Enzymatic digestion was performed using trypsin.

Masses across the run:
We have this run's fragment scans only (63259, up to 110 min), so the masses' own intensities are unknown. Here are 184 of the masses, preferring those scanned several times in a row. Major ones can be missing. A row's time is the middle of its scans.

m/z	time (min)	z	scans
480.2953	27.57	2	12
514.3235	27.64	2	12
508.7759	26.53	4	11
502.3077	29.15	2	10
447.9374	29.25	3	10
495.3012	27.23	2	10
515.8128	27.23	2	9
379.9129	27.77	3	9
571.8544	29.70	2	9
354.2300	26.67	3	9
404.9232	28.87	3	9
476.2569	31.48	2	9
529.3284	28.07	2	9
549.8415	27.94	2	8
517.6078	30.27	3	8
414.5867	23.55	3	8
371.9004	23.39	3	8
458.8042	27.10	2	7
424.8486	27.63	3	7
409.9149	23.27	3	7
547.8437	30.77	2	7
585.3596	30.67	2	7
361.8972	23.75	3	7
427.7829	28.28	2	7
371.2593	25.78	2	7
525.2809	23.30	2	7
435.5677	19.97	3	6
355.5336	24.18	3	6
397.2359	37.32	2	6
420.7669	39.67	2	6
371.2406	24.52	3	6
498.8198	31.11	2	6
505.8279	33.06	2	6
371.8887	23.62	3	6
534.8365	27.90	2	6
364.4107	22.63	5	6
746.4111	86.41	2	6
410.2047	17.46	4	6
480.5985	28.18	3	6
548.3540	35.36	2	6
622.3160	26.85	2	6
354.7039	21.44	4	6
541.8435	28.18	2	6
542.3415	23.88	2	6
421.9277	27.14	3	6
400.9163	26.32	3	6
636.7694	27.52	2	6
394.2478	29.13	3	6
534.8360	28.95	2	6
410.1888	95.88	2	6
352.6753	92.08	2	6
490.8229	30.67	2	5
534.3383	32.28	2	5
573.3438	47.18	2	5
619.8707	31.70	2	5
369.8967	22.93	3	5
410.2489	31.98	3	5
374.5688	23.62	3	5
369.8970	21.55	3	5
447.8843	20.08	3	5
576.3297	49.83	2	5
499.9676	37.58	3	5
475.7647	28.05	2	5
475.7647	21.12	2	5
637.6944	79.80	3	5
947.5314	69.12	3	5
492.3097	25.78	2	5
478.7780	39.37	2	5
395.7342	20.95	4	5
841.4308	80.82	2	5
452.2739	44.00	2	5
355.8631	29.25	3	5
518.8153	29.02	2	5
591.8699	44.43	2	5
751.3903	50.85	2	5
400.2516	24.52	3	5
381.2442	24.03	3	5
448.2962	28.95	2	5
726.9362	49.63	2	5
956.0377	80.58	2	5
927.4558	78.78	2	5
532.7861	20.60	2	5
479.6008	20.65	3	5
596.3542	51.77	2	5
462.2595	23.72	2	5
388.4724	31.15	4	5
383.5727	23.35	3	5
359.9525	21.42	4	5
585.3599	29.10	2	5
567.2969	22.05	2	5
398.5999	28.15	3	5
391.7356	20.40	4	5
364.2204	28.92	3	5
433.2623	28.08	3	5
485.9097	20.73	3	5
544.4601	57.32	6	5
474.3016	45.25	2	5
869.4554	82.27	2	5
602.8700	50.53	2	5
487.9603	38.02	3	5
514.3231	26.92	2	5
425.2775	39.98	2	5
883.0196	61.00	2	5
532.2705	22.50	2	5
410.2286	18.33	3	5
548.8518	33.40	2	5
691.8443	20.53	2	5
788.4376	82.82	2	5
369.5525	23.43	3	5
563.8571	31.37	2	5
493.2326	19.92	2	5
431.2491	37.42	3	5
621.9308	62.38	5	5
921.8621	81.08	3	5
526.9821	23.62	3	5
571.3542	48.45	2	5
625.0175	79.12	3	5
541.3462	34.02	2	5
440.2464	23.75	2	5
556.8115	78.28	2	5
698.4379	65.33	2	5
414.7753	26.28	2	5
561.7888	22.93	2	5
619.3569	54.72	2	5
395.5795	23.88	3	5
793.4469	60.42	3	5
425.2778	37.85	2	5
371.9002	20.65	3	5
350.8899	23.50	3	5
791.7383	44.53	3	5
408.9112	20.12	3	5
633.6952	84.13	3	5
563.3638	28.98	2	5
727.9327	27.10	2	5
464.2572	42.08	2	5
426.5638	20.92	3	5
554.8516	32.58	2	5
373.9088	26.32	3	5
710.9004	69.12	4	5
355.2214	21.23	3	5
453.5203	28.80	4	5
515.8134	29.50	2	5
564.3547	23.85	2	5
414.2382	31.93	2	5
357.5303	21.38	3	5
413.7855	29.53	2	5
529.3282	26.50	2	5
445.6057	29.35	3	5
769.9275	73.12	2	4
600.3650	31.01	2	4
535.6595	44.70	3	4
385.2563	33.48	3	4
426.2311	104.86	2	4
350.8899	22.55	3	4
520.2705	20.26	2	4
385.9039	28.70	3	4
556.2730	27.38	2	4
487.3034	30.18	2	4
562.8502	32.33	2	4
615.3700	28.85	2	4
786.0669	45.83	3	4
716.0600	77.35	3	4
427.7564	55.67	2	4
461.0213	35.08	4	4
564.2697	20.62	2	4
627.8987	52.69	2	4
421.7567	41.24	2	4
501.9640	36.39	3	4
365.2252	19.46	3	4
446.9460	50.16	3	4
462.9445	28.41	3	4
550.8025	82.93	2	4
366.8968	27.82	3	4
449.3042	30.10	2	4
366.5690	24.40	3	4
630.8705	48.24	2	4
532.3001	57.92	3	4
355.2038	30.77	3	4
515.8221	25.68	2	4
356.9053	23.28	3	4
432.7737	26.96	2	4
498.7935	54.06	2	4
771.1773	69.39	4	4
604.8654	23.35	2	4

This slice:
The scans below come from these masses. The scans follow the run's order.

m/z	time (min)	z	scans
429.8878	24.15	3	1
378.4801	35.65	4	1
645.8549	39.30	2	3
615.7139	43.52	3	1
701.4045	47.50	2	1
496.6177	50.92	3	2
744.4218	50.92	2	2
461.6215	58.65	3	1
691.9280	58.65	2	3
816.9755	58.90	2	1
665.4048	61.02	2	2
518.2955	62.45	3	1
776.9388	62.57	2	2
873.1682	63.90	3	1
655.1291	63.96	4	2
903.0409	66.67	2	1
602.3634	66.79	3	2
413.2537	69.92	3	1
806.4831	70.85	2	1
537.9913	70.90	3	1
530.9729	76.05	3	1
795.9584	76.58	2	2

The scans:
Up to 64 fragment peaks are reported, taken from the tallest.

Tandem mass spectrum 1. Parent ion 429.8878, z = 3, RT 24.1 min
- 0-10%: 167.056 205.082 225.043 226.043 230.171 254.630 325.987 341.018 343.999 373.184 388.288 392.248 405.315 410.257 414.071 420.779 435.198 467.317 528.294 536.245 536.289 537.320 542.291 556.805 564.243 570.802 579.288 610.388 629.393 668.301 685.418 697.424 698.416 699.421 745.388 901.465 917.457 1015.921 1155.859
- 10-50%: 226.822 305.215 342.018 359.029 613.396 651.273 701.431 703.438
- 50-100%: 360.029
Peak annotations: 651.273 = b5; 305.215 = cleaved tag; 536.289 = y6 2+; 205.082 = y2; 542.291 = b6 2+; 570.802 = b7 2+; 373.184 = b3; 536.245 = b4
Likeliest peptide: SERYDK[+304.2071]GE
Certainty: 90%

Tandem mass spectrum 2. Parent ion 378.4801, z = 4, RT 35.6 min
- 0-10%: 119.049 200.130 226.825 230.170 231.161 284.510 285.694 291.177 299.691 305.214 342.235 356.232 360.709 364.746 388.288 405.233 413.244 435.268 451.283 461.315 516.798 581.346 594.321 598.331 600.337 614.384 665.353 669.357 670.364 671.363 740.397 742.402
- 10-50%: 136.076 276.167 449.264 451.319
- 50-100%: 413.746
Peak annotations: 413.746 = b4 2+; 136.076 = imm(Y); 451.319 = y1; 449.264 = b5 2+; 276.167 = b4 3+; 305.214 = cleaved tag; 405.233 = b4-NH3 2+; 299.691 = b2 2+; 291.177 = b2-NH3 2+; 356.232 = b3 2+; 461.315 = b1; 614.384 = y2; 231.161 = b1 2+; 581.346 = b2-NH3; 516.798 = y6-H2O 2+; 200.130 = b2 3+
Likeliest peptide: [+304.2071]-RHIDAYK[+304.2071]
Certainty: 99%

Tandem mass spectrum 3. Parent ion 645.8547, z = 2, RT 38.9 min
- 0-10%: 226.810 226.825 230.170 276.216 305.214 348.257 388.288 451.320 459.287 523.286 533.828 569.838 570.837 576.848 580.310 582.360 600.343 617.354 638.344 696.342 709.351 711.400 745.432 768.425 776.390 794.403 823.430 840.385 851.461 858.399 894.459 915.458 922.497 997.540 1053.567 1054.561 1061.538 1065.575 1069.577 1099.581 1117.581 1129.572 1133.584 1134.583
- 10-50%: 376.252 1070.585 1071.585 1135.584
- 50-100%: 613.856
Peak annotations: -
Likeliest peptide: unidentified

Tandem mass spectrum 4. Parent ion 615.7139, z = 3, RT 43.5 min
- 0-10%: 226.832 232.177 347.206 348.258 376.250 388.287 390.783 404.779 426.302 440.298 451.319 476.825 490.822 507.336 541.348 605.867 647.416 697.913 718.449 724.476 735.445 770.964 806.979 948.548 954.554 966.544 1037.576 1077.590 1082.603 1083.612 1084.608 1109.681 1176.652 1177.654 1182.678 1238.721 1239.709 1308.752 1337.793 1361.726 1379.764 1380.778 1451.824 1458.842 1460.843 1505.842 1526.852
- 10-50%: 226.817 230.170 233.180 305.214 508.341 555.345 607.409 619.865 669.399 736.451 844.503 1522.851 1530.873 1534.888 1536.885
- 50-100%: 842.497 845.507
Peak annotations: 619.865 = b6 2+; 508.341 = y2; 555.345 = b5 2+; 669.399 = b7 2+; 736.451 = y4; 607.409 = y3; 305.214 = cleaved tag; 735.445 = y8 2+; 1037.576 = y7; 376.250 = b1; 1238.721 = b6; 697.913 = b8 2+; 440.298 = b3 2+; 490.822 = b4 2+; 966.544 = y6; 404.779 = b2 2+; 451.319 = y1; 1337.793 = b7; 1109.681 = b5; 348.258 = a1
Likeliest peptide: [+304.2071]-AK[+304.2071]ATEEVGK[+304.2071]
Certainty: 99%

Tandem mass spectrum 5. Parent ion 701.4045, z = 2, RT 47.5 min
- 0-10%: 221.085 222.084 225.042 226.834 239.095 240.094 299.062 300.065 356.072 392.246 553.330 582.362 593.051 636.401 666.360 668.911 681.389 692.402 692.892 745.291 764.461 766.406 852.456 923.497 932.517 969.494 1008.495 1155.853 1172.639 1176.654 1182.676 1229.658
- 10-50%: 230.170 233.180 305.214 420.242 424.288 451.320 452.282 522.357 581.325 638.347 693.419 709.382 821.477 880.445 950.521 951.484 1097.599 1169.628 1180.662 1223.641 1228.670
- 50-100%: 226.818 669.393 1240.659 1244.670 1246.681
Peak annotations: 451.320 = y1; 821.477 = y6; 452.282 = b1; 581.325 = b2; 950.521 = y7; 880.445 = b6; 693.419 = y4; 305.214 = cleaved tag; 522.357 = y2; 709.382 = b4; 424.288 = a1; 951.484 = b7; 638.347 = b3; 692.892 = precursor-NH3 2+; 764.461 = y5; 553.330 = a2; 681.389 = a4; 692.402 = precursor-H2O 2+; 766.406 = b5; 636.401 = y3; 932.517 = y7-H2O; 852.456 = a6
Likeliest peptide: [+304.2071]-FEGAGNAK[+304.2071]
Certainty: 99%

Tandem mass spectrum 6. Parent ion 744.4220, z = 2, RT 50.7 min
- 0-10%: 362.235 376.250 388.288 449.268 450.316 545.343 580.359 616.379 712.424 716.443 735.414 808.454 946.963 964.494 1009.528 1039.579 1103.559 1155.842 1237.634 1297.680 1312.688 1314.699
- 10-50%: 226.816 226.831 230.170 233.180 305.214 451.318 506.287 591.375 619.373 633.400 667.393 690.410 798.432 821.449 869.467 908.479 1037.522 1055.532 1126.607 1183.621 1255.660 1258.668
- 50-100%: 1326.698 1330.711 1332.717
Peak annotations: 690.410 = b5; 451.318 = y1; 667.393 = y3; 619.373 = b4; 821.449 = b6; 869.467 = y5; 798.432 = y4; 1037.522 = b8; 591.375 = a4; 305.214 = cleaved tag; 908.479 = b7; 506.287 = b3; 1126.607 = y8; 735.414 = precursor-H2O 2+; 1039.579 = y7; 580.359 = y2; 449.268 = b2; 362.235 = b1; 1009.528 = a8
Likeliest peptide: [+304.2071]-GSGLAMSEK[+304.2071]
Certainty: 99%

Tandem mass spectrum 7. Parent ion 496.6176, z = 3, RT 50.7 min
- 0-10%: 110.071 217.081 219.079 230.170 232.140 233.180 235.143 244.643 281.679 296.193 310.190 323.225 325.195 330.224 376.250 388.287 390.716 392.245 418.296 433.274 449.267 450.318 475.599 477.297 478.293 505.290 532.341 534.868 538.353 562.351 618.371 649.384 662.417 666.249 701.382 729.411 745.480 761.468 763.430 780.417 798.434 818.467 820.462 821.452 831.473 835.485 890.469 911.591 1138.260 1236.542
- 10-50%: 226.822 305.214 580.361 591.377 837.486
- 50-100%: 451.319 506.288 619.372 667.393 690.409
The same neutral mass as scan 6, at another charge and at about the same time. The peaks in common include that scan's b3, b4, b5, b6, y1, y2, y3 and y4.
Peak annotations: 690.409 = b5; 619.372 = b4; 451.319 = y1; 506.288 = b3; 667.393 = y3; 591.377 = a4; 580.361 = y2; 305.214 = cleaved tag; 662.417 = a5; 562.351 = y2-H2O; 821.452 = b6; 798.434 = y4; 281.679 = y2-H2O 2+; 449.267 = b2; 890.469 = b7-H2O; 217.081 = int SE; 219.079 = int MS; 649.384 = y3-H2O; 390.716 = y4-H2O 2+; 478.293 = a3; 780.417 = y4-H2O; 325.195 = y3-H2O 2+
Likeliest peptide: [+304.2071]-GSGLAMSEK[+304.2071]
Certainty: 98%

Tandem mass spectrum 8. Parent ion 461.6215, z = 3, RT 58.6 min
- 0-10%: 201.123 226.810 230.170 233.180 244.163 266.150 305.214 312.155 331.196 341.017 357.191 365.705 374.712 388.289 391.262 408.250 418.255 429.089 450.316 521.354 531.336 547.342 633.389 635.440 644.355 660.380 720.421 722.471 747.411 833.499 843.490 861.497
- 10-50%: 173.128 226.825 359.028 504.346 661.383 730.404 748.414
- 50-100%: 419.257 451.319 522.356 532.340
Peak annotations: 522.356 = y2; 419.257 = b1; 451.319 = y1; 532.340 = b2; 730.404 = b4-H2O; 748.414 = b4; 661.383 = b3; 504.346 = a2; 173.128 = int SI-CO; 722.471 = y4; 305.214 = cleaved tag; 720.421 = a4; 635.440 = y3; 633.389 = a3; 391.262 = a1; 201.123 = int SI; 833.499 = y5-H2O; 644.355 = b3-NH3; 861.497 = b5; 843.490 = b5-H2O
Likeliest peptide: [+304.2071]-NLESIAK[+304.2071]
Certainty: 99%

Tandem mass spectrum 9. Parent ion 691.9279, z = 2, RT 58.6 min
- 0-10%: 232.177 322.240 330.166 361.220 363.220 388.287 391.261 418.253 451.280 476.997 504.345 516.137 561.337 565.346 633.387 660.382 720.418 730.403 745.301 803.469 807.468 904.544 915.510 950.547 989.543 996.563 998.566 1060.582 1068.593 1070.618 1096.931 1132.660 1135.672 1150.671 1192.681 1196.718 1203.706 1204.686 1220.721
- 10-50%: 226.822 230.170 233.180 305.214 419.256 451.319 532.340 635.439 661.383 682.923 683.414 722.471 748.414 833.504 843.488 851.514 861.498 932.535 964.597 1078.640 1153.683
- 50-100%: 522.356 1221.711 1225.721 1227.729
Same neutral mass as scan 8, at another charge and at about the same time. Shared peaks include scan 8's b2, b3, b4, b5, y1, y2, y3 and y4.
Peak annotations: 522.356 = y2; 748.414 = b4; 661.383 = b3; 861.498 = b5; 419.256 = b1; 451.319 = y1; 722.471 = y4; 932.535 = b6; 851.514 = y5; 532.340 = b2; 833.504 = y5-H2O; 635.439 = y3; 964.597 = y6; 843.488 = b5-H2O; 305.214 = cleaved tag; 683.414 = precursor-NH3 2+; 682.923 = precursor-H2O 2+; 504.345 = a2; 730.403 = b4-H2O; 633.387 = a3; 391.261 = a1; 720.418 = a4; 915.510 = b6-NH3; 904.544 = a6; 330.166 = int LES
Likeliest peptide: [+304.2071]-NLESIAK[+304.2071]
Certainty: 99%

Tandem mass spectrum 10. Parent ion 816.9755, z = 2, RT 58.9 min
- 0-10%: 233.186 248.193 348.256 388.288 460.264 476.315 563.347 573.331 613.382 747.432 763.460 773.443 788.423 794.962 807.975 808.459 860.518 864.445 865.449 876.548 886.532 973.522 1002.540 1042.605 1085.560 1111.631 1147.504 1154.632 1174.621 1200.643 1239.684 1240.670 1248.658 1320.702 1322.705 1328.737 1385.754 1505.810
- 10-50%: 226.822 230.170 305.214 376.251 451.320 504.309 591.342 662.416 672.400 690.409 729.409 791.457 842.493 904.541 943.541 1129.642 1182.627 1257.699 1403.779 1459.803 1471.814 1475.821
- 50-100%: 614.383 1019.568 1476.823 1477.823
Peak annotations: 1019.568 = b7; 614.383 = y2; 943.541 = y5; 376.251 = b1; 690.409 = b4; 729.409 = y3; 591.342 = b3; 791.457 = b5; 504.309 = b2; 451.320 = y1; 904.541 = b6; 305.214 = cleaved tag; 842.493 = y4; 1129.642 = y7; 1182.627 = b8; 662.416 = a4; 672.400 = b4-H2O; 1257.699 = y8; 1042.605 = y6; 886.532 = b6-H2O; 348.256 = a1; 807.975 = precursor-H2O 2+; 808.459 = precursor-NH3 2+; 773.443 = b5-H2O; 563.347 = a3; 476.315 = a2; 1240.670 = y8-NH3; 573.331 = b3-H2O; 1154.632 = a8; 876.548 = a6; 763.460 = a5; 1002.540 = b7-NH3; 1111.631 = y7-H2O; 1239.684 = y8-H2O
Likeliest peptide: [+304.2071]-AQSVTLDYK[+304.2071]
Certainty: 99%

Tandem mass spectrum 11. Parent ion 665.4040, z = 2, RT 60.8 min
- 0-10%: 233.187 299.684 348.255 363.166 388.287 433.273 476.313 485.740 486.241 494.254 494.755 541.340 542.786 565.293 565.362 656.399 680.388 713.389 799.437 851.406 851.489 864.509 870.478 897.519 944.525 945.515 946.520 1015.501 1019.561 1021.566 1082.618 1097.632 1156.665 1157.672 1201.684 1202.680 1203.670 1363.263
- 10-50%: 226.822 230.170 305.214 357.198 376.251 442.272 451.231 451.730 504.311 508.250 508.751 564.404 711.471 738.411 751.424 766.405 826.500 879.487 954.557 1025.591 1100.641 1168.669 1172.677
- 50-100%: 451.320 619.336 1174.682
Peak annotations: 619.336 = b4; 451.320 = y1; 766.405 = b5; 711.471 = y3; 879.487 = b6; 376.251 = b1; 954.557 = y6; 564.404 = y2; 305.214 = cleaved tag; 504.311 = b3; 738.411 = a5; 826.500 = y4; 433.273 = b2; 348.255 = a1; 851.489 = a6; 656.399 = precursor-H2O 2+; 476.313 = a3
Likeliest peptide: [+304.2071]-AGADFIK[+304.2071]
Certainty: 99%
Looks chimeric with: [+304.2071]-HVGDMGNLIADNK[+304.2071], charge 3, m/z 664.70; its peaks: 541.340 = b2; 565.362 = y2; 680.388 = y3; 713.389 = b4; 751.424 = y4; 864.509 = y5; 1015.501 = b7

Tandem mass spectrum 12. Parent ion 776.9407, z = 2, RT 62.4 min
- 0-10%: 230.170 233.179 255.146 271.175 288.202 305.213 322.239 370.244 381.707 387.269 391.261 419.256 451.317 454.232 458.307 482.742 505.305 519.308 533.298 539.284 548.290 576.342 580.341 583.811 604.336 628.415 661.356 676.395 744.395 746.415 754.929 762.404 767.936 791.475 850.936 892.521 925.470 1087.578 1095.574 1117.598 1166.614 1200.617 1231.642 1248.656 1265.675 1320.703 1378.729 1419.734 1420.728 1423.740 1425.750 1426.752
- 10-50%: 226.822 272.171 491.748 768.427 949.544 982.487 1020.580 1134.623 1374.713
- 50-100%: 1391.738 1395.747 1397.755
Peak annotations: 768.427 = precursor-NH3 2+; 982.487 = b7; 1134.623 = y11; 1020.580 = y10; 949.544 = y9; 1166.614 = b9; 419.256 = b1; 762.404 = b5; 533.298 = b2; 1095.574 = b8; 1248.656 = b10-NH3; 791.475 = y7; 1265.675 = b10; 604.336 = b3; 767.936 = precursor-H2O 2+; 661.356 = b4; 925.470 = b6; 628.415 = y6; 892.521 = y8; 271.175 = y2-NH3; 305.213 = cleaved tag; 1117.598 = y11-NH3; 576.342 = a3; 505.305 = a2; 288.202 = y2; 744.395 = b5-H2O; 391.261 = a1; 370.244 = y3-NH3; 458.307 = y4; 387.269 = y3
Likeliest peptide: [+304.2071]-NNAGTYGLAVIR
Certainty: 99%

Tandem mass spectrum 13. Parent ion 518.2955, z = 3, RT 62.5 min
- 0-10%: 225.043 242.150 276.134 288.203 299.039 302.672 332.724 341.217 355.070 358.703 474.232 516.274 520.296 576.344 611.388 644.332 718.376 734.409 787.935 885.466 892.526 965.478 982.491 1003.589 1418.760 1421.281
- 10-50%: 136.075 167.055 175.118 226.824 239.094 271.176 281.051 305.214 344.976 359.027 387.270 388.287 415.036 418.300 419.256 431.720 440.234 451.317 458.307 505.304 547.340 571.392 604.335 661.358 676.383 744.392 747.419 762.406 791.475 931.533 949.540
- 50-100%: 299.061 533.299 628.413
Same neutral mass as scan 12, at another charge and at about the same time. Shared peaks include that scan's b7, y2, y3, y4, y6, y7, y8 and y9.
Peak annotations: 533.299 = b2; 628.413 = y6; 458.307 = y4; 419.256 = b1; 136.075 = imm(Y); 791.475 = y7; 661.358 = b4; 604.335 = b3; 175.118 = y1; 571.392 = y5; 744.392 = b5-H2O; 949.540 = y9; 762.406 = b5; 931.533 = y9-H2O; 387.270 = y3; 305.214 = cleaved tag; 505.304 = a2; 271.176 = y2-NH3; 892.526 = y8; 576.344 = a3; 288.203 = y2; 242.150 = int GLA; 734.409 = a5; 341.217 = int GLAV; 516.274 = b2-NH3; 644.332 = b4-NH3; 611.388 = y6-NH3; 982.491 = b7
Likeliest peptide: [+304.2071]-NNAGTYGLAVIR
Certainty: 99%

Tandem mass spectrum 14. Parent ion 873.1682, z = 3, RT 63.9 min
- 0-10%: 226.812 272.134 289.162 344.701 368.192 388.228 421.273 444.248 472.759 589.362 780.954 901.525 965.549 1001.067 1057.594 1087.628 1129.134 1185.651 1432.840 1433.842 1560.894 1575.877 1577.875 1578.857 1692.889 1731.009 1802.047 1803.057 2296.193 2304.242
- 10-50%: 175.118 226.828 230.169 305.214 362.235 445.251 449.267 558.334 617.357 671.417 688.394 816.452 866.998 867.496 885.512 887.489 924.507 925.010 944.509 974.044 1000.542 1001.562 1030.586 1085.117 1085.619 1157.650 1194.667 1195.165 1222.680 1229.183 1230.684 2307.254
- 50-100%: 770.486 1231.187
Peak annotations: 770.486 = y7; 885.512 = y8; 445.251 = y4; 449.267 = b2; 867.496 = precursor-NH3 3+; 1085.619 = y18 2+ M+1; 925.010 = b13 2+ M+1; 617.357 = b4; 558.334 = y5; 688.394 = b5; 924.507 = b13 2+; 1085.117 = y18 2+; 816.452 = b6; 1000.542 = y9; 887.489 = b7; 671.417 = y6; 175.118 = y1; 1030.586 = b15 2+; 362.235 = b1; 866.998 = b12 2+; 1157.650 = a10; 944.509 = b8; 305.214 = cleaved tag; 974.044 = b14 2+; 1001.562 = y16 2+ M+1; 1731.009 = y13; 1803.057 = y14 M+1; 421.273 = a2; 901.525 = y14 2+; 1057.594 = b9; 368.192 = int PAAQ; 289.162 = y2; 1001.067 = y16 2+; 1433.842 = y10 M+1; 1185.651 = b10; 780.954 = y11 2+; 1432.840 = y10; 965.549 = y15 2+; 272.134 = y2-NH3; 1802.047 = y14; 1560.894 = y11; 589.362 = a4; 388.228 = y3
Likeliest peptide: [+304.2071]-GSPAAQAGLQK[+304.2071]DDVIIGVNR
Certainty: 99%

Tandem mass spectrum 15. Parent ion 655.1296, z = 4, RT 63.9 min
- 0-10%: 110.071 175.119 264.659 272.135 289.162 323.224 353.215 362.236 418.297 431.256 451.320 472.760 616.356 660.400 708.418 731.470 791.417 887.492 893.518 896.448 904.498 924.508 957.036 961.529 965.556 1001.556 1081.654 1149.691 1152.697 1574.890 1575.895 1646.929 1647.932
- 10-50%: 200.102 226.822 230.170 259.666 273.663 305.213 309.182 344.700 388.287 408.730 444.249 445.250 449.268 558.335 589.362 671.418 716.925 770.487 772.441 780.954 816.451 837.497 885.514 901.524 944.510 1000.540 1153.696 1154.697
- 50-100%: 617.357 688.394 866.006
Same neutral mass as scan 14, in a different charge state and at about the same time. Recurring here: that scan's y5, y6, y7, y8, y9, y11 2+, y14 2+ and y15 2+.
Peak annotations: 617.357 = b4; 688.394 = b5; 866.006 = y13 2+; 449.268 = b2; 901.524 = y14 2+; 716.925 = y10 2+; 558.335 = y5; 671.418 = y6; 445.250 = y4; 780.954 = y11 2+; 770.487 = y7; 1000.540 = y9; 885.514 = y8; 589.362 = a4; 837.497 = y12 2+; 944.510 = b8; 772.441 = y11-NH3 2+; 816.451 = b6; 305.213 = cleaved tag; 200.102 = int AQ; 431.256 = b2-H2O; 957.036 = y15-NH3 2+; 660.400 = a5; 791.417 = int QK[+304.2071]DD; 887.492 = b7; 731.470 = int GLQK[+304.2071]; 289.162 = y2; 965.556 = y15 2+; 175.119 = y1; 708.418 = y10-NH3 2+; 272.135 = y2-NH3; 924.508 = b13 2+; 362.236 = b1
Likeliest peptide: [+304.2071]-GSPAAQAGLQK[+304.2071]DDVIIGVNR
Certainty: 99%

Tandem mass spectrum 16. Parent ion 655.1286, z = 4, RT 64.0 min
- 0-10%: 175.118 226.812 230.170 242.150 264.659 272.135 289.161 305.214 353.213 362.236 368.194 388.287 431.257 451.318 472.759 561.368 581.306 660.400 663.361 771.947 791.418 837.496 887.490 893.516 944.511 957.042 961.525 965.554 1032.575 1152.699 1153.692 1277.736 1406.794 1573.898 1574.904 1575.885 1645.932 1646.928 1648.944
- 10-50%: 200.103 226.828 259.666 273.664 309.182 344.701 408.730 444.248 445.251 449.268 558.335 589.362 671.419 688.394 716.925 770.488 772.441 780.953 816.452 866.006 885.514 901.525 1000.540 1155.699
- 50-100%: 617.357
Same neutral mass as scan 14, in a different charge state and at about the same time. Recurring here: that scan's y5, y6, y7, y8, y9, y11 2+, y14 2+ and y15 2+.
Peak annotations: 617.357 = b4; 688.394 = b5; 449.268 = b2; 866.006 = y13 2+; 445.251 = y4; 671.419 = y6; 558.335 = y5; 901.525 = y14 2+; 780.953 = y11 2+; 716.925 = y10 2+; 770.488 = y7; 1000.540 = y9; 885.514 = y8; 200.103 = int AQ; 816.452 = b6; 589.362 = a4; 772.441 = y11-NH3 2+; 944.511 = b8; 431.257 = b2-H2O; 305.214 = cleaved tag; 837.496 = y12 2+; 660.400 = a5; 957.042 = y15-NH3 2+; 887.490 = b7; 663.361 = int K[+304.2071]DD; 791.418 = int QK[+304.2071]DD; 175.118 = y1; 561.368 = int QK[+304.2071]; 272.135 = y2-NH3; 362.236 = b1; 289.161 = y2; 965.554 = y15 2+; 771.947 = y11-H2O 2+; 368.194 = int PAAQ; 242.150 = int LQ
Likeliest peptide: [+304.2071]-GSPAAQAGLQK[+304.2071]DDVIIGVNR
Certainty: 99%

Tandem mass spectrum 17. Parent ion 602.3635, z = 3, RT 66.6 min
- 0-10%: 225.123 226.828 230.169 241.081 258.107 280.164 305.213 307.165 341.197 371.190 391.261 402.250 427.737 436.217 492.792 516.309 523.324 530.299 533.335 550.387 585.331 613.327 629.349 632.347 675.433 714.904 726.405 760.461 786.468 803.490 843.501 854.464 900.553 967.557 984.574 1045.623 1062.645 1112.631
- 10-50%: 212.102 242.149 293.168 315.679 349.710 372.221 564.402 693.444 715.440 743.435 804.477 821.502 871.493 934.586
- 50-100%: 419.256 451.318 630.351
Peak annotations: 419.256 = b1; 630.351 = b3; 451.318 = y1; 564.402 = y2; 743.435 = b4; 693.444 = y3; 871.493 = b5; 821.502 = y4; 212.102 = int PN; 804.477 = y4-NH3; 715.440 = a4; 242.149 = int IQ; 934.586 = y5; 402.250 = y4-H2O 2+; 305.213 = cleaved tag; 675.433 = y3-H2O; 258.107 = int QE; 371.190 = int LQE; 391.261 = a1; 984.574 = b6; 516.309 = b2; 854.464 = b5-NH3; 843.501 = a5; 613.327 = b3-NH3; 803.490 = y4-H2O; 1045.623 = y6-NH3; 726.405 = b4-NH3; 1062.645 = y6; 1112.631 = b7; 967.557 = b6-NH3
Likeliest peptide: [+304.2071]-NPNIQLQELK[+304.2071]
Certainty: 99%

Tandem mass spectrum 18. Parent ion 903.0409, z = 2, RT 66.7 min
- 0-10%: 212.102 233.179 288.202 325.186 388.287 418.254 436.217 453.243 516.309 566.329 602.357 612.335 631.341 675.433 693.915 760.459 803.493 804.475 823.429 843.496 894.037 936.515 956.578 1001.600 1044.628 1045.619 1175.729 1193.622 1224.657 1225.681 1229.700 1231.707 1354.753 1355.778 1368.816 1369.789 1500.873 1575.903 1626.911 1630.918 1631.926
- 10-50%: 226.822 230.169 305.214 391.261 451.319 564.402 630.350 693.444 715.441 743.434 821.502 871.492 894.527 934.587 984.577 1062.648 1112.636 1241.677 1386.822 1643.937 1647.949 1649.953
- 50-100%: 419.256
The same neutral mass as scan 17, in a different charge state and at about the same time. The peaks in common include that scan's b6, b7, y1, y2, y3, y4, y5 and y6.
Peak annotations: 419.256 = b1; 451.319 = y1; 1386.822 = y9; 743.434 = b4; 564.402 = y2; 871.492 = b5; 934.587 = y5; 821.502 = y4; 894.527 = precursor-NH3 2+; 630.350 = b3; 693.444 = y3; 1062.648 = y6; 984.577 = b6; 1241.677 = b8; 391.261 = a1; 305.214 = cleaved tag; 1112.636 = b7; 715.441 = a4; 1175.729 = y7; 1045.619 = y6-NH3; 1354.753 = b9; 453.243 = int PNIQ; 804.475 = y4-NH3; 325.186 = int PNI; 566.329 = int PNIQL; 212.102 = int PN; 516.309 = b2; 894.037 = precursor-H2O 2+; 675.433 = y3-H2O; 1369.789 = y9-NH3; 602.357 = a3; 1044.628 = y6-H2O; 843.496 = a5; 693.915 = y9 2+; 956.578 = a6; 803.493 = y4-H2O; 1224.657 = b8-NH3; 1368.816 = y9-H2O; 612.335 = b3-H2O
Likeliest peptide: [+304.2071]-NPNIQLQELK[+304.2071]
Certainty: 99%

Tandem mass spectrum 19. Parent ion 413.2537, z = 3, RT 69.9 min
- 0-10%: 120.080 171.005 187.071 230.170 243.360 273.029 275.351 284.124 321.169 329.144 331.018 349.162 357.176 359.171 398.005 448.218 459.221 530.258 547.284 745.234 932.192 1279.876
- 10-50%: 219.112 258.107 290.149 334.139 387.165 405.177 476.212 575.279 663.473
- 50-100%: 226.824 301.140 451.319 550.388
Peak annotations: 451.319 = y1; 550.388 = y2; 405.177 = b4; 476.212 = b5; 290.149 = int AFA; 258.107 = b3; 334.139 = int DAF; 219.112 = int AF; 575.279 = b6; 663.473 = y3; 387.165 = b4-H2O; 120.080 = imm(F); 448.218 = a5; 187.071 = b2; 547.284 = a6
Likeliest peptide: ADAFAVIVK[+304.2071]
Certainty: 99%

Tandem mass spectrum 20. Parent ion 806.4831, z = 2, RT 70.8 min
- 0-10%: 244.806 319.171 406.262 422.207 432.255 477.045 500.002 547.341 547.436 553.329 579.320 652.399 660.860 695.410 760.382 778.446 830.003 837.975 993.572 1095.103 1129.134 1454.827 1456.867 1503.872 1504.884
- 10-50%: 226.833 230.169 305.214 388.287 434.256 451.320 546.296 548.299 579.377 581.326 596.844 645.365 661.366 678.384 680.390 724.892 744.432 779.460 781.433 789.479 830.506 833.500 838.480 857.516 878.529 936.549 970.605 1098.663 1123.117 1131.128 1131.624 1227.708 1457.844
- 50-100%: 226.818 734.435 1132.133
Peak annotations: 734.435 = y4; 779.460 = b4; 878.529 = b5; 434.256 = b1; 451.320 = y1; 680.390 = b3; 581.326 = b2; 305.214 = cleaved tag; 833.500 = y5; 652.399 = a3; 406.262 = a1; 553.329 = a2
Likeliest peptide: [+304.2071]-EFVVVPGEK[+304.2071]
Certainty: 98%
Looks chimeric with: [+304.2071]-ENPDK[+304.2071]EQLLVVNLSGR, charge 3, m/z 807.13; its peaks: 319.171 = y3; 432.255 = y4; 546.296 = y5; 548.299 = b2; 645.365 = y6; 744.432 = y7; 760.382 = b4; 857.516 = y8; 970.605 = y9; 1098.663 = y10; 1227.708 = y11

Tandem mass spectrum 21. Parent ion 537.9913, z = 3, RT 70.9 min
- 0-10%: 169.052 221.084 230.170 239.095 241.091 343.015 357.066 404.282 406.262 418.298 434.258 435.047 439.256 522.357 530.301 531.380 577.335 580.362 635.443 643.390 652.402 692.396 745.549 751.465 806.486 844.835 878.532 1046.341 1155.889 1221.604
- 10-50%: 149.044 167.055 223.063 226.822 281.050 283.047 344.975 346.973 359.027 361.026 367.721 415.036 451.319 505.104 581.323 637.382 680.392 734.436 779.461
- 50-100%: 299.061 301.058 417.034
The same neutral mass as scan 20, in a different charge state and at about the same time. The peaks in common include scan 20's b1, b2, b3, b4, b5, y1 and y4.
Peak annotations: 680.392 = b3; 779.461 = b4; 734.436 = y4; 451.319 = y1; 367.721 = y4 2+; 637.382 = y3; 581.323 = b2; 580.362 = y2; 434.258 = b1; 878.532 = b5; 806.486 = precursor 2+; 652.402 = a3; 406.262 = a1; 751.465 = a4
Likeliest peptide: [+304.2071]-EFVVVPGEK[+304.2071]
Certainty: 99%

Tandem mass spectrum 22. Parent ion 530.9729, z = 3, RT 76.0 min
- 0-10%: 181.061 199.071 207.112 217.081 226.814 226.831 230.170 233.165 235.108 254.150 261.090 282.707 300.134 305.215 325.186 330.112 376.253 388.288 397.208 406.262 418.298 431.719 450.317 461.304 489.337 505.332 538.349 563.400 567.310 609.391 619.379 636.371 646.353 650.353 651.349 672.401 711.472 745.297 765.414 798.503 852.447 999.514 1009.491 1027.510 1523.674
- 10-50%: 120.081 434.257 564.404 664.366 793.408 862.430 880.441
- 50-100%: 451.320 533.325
Peak annotations: 451.320 = y1; 533.325 = b2; 564.404 = y2; 120.081 = imm(F); 664.366 = b3; 862.430 = b5-H2O; 793.408 = b4; 434.257 = b1; 880.441 = b5; 207.112 = int SF-CO; 305.215 = cleaved tag; 711.472 = y3; 505.332 = a2; 1009.491 = b6-H2O; 1027.510 = b6; 798.503 = y4; 852.447 = a5; 765.414 = a4; 999.514 = a6; 199.071 = int ES-H2O; 636.371 = a3; 261.090 = int ME; 406.262 = a1; 235.108 = int SF; 282.707 = y2 2+; 646.353 = b3-H2O; 217.081 = int ES
Likeliest peptide: [+304.2071]-EVMESFIK[+304.2071]
Certainty: 99%

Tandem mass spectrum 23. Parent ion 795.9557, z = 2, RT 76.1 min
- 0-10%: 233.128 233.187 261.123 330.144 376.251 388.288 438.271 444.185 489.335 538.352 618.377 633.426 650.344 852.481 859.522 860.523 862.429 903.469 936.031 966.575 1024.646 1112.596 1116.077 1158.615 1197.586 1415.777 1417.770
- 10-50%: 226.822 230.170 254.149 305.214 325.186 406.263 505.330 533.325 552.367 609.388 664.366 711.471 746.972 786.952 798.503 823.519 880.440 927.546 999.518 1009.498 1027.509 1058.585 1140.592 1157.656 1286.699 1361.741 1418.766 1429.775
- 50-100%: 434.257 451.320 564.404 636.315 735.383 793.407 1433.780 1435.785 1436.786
Same neutral mass as scan 22, at another charge and at about the same time. The peaks in common include scan 22's b3, b4, b5, b6, y1, y2, y3 and y4.
Peak annotations: 451.320 = y1; 434.257 = b1; 564.404 = y2; 793.407 = b4; 1027.509 = b6; 533.325 = b2; 1140.592 = b7; 798.503 = y4; 880.440 = b5; 664.366 = b3; 1009.498 = b6-H2O; 1058.585 = y6; 305.214 = cleaved tag; 927.546 = y5; 711.471 = y3; 1157.656 = y7; 786.952 = precursor-H2O 2+; 999.518 = a6; 505.330 = a2; 406.263 = a1; 862.429 = b5-H2O; 1112.596 = a7
Likeliest peptide: [+304.2071]-EVMESFIK[+304.2071]
Certainty: 99%

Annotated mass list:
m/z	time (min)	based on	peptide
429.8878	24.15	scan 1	SERYDK[+304.2071]GE
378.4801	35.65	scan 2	[+304.2071]-RHIDAYK[+304.2071]
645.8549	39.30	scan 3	unknown
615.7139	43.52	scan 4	[+304.2071]-AK[+304.2071]ATEEVGK[+304.2071]
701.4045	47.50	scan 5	[+304.2071]-FEGAGNAK[+304.2071]
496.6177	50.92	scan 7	[+304.2071]-GSGLAMSEK[+304.2071]
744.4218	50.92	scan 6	[+304.2071]-GSGLAMSEK[+304.2071]
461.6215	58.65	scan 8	[+304.2071]-NLESIAK[+304.2071]
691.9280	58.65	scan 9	[+304.2071]-NLESIAK[+304.2071]
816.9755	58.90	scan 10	[+304.2071]-AQSVTLDYK[+304.2071]
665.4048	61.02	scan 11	[+304.2071]-AGADFIK[+304.2071]
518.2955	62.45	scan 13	[+304.2071]-NNAGTYGLAVIR
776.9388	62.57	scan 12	[+304.2071]-NNAGTYGLAVIR
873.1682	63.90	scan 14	[+304.2071]-GSPAAQAGLQK[+304.2071]DDVIIGVNR
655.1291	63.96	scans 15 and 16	[+304.2071]-GSPAAQAGLQK[+304.2071]DDVIIGVNR
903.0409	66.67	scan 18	[+304.2071]-NPNIQLQELK[+304.2071]
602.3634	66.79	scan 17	[+304.2071]-NPNIQLQELK[+304.2071]
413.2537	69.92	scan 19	ADAFAVIVK[+304.2071]
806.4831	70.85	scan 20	[+304.2071]-EFVVVPGEK[+304.2071]
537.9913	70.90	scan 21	[+304.2071]-EFVVVPGEK[+304.2071]
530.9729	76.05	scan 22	[+304.2071]-EVMESFIK[+304.2071]
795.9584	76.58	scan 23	[+304.2071]-EVMESFIK[+304.2071]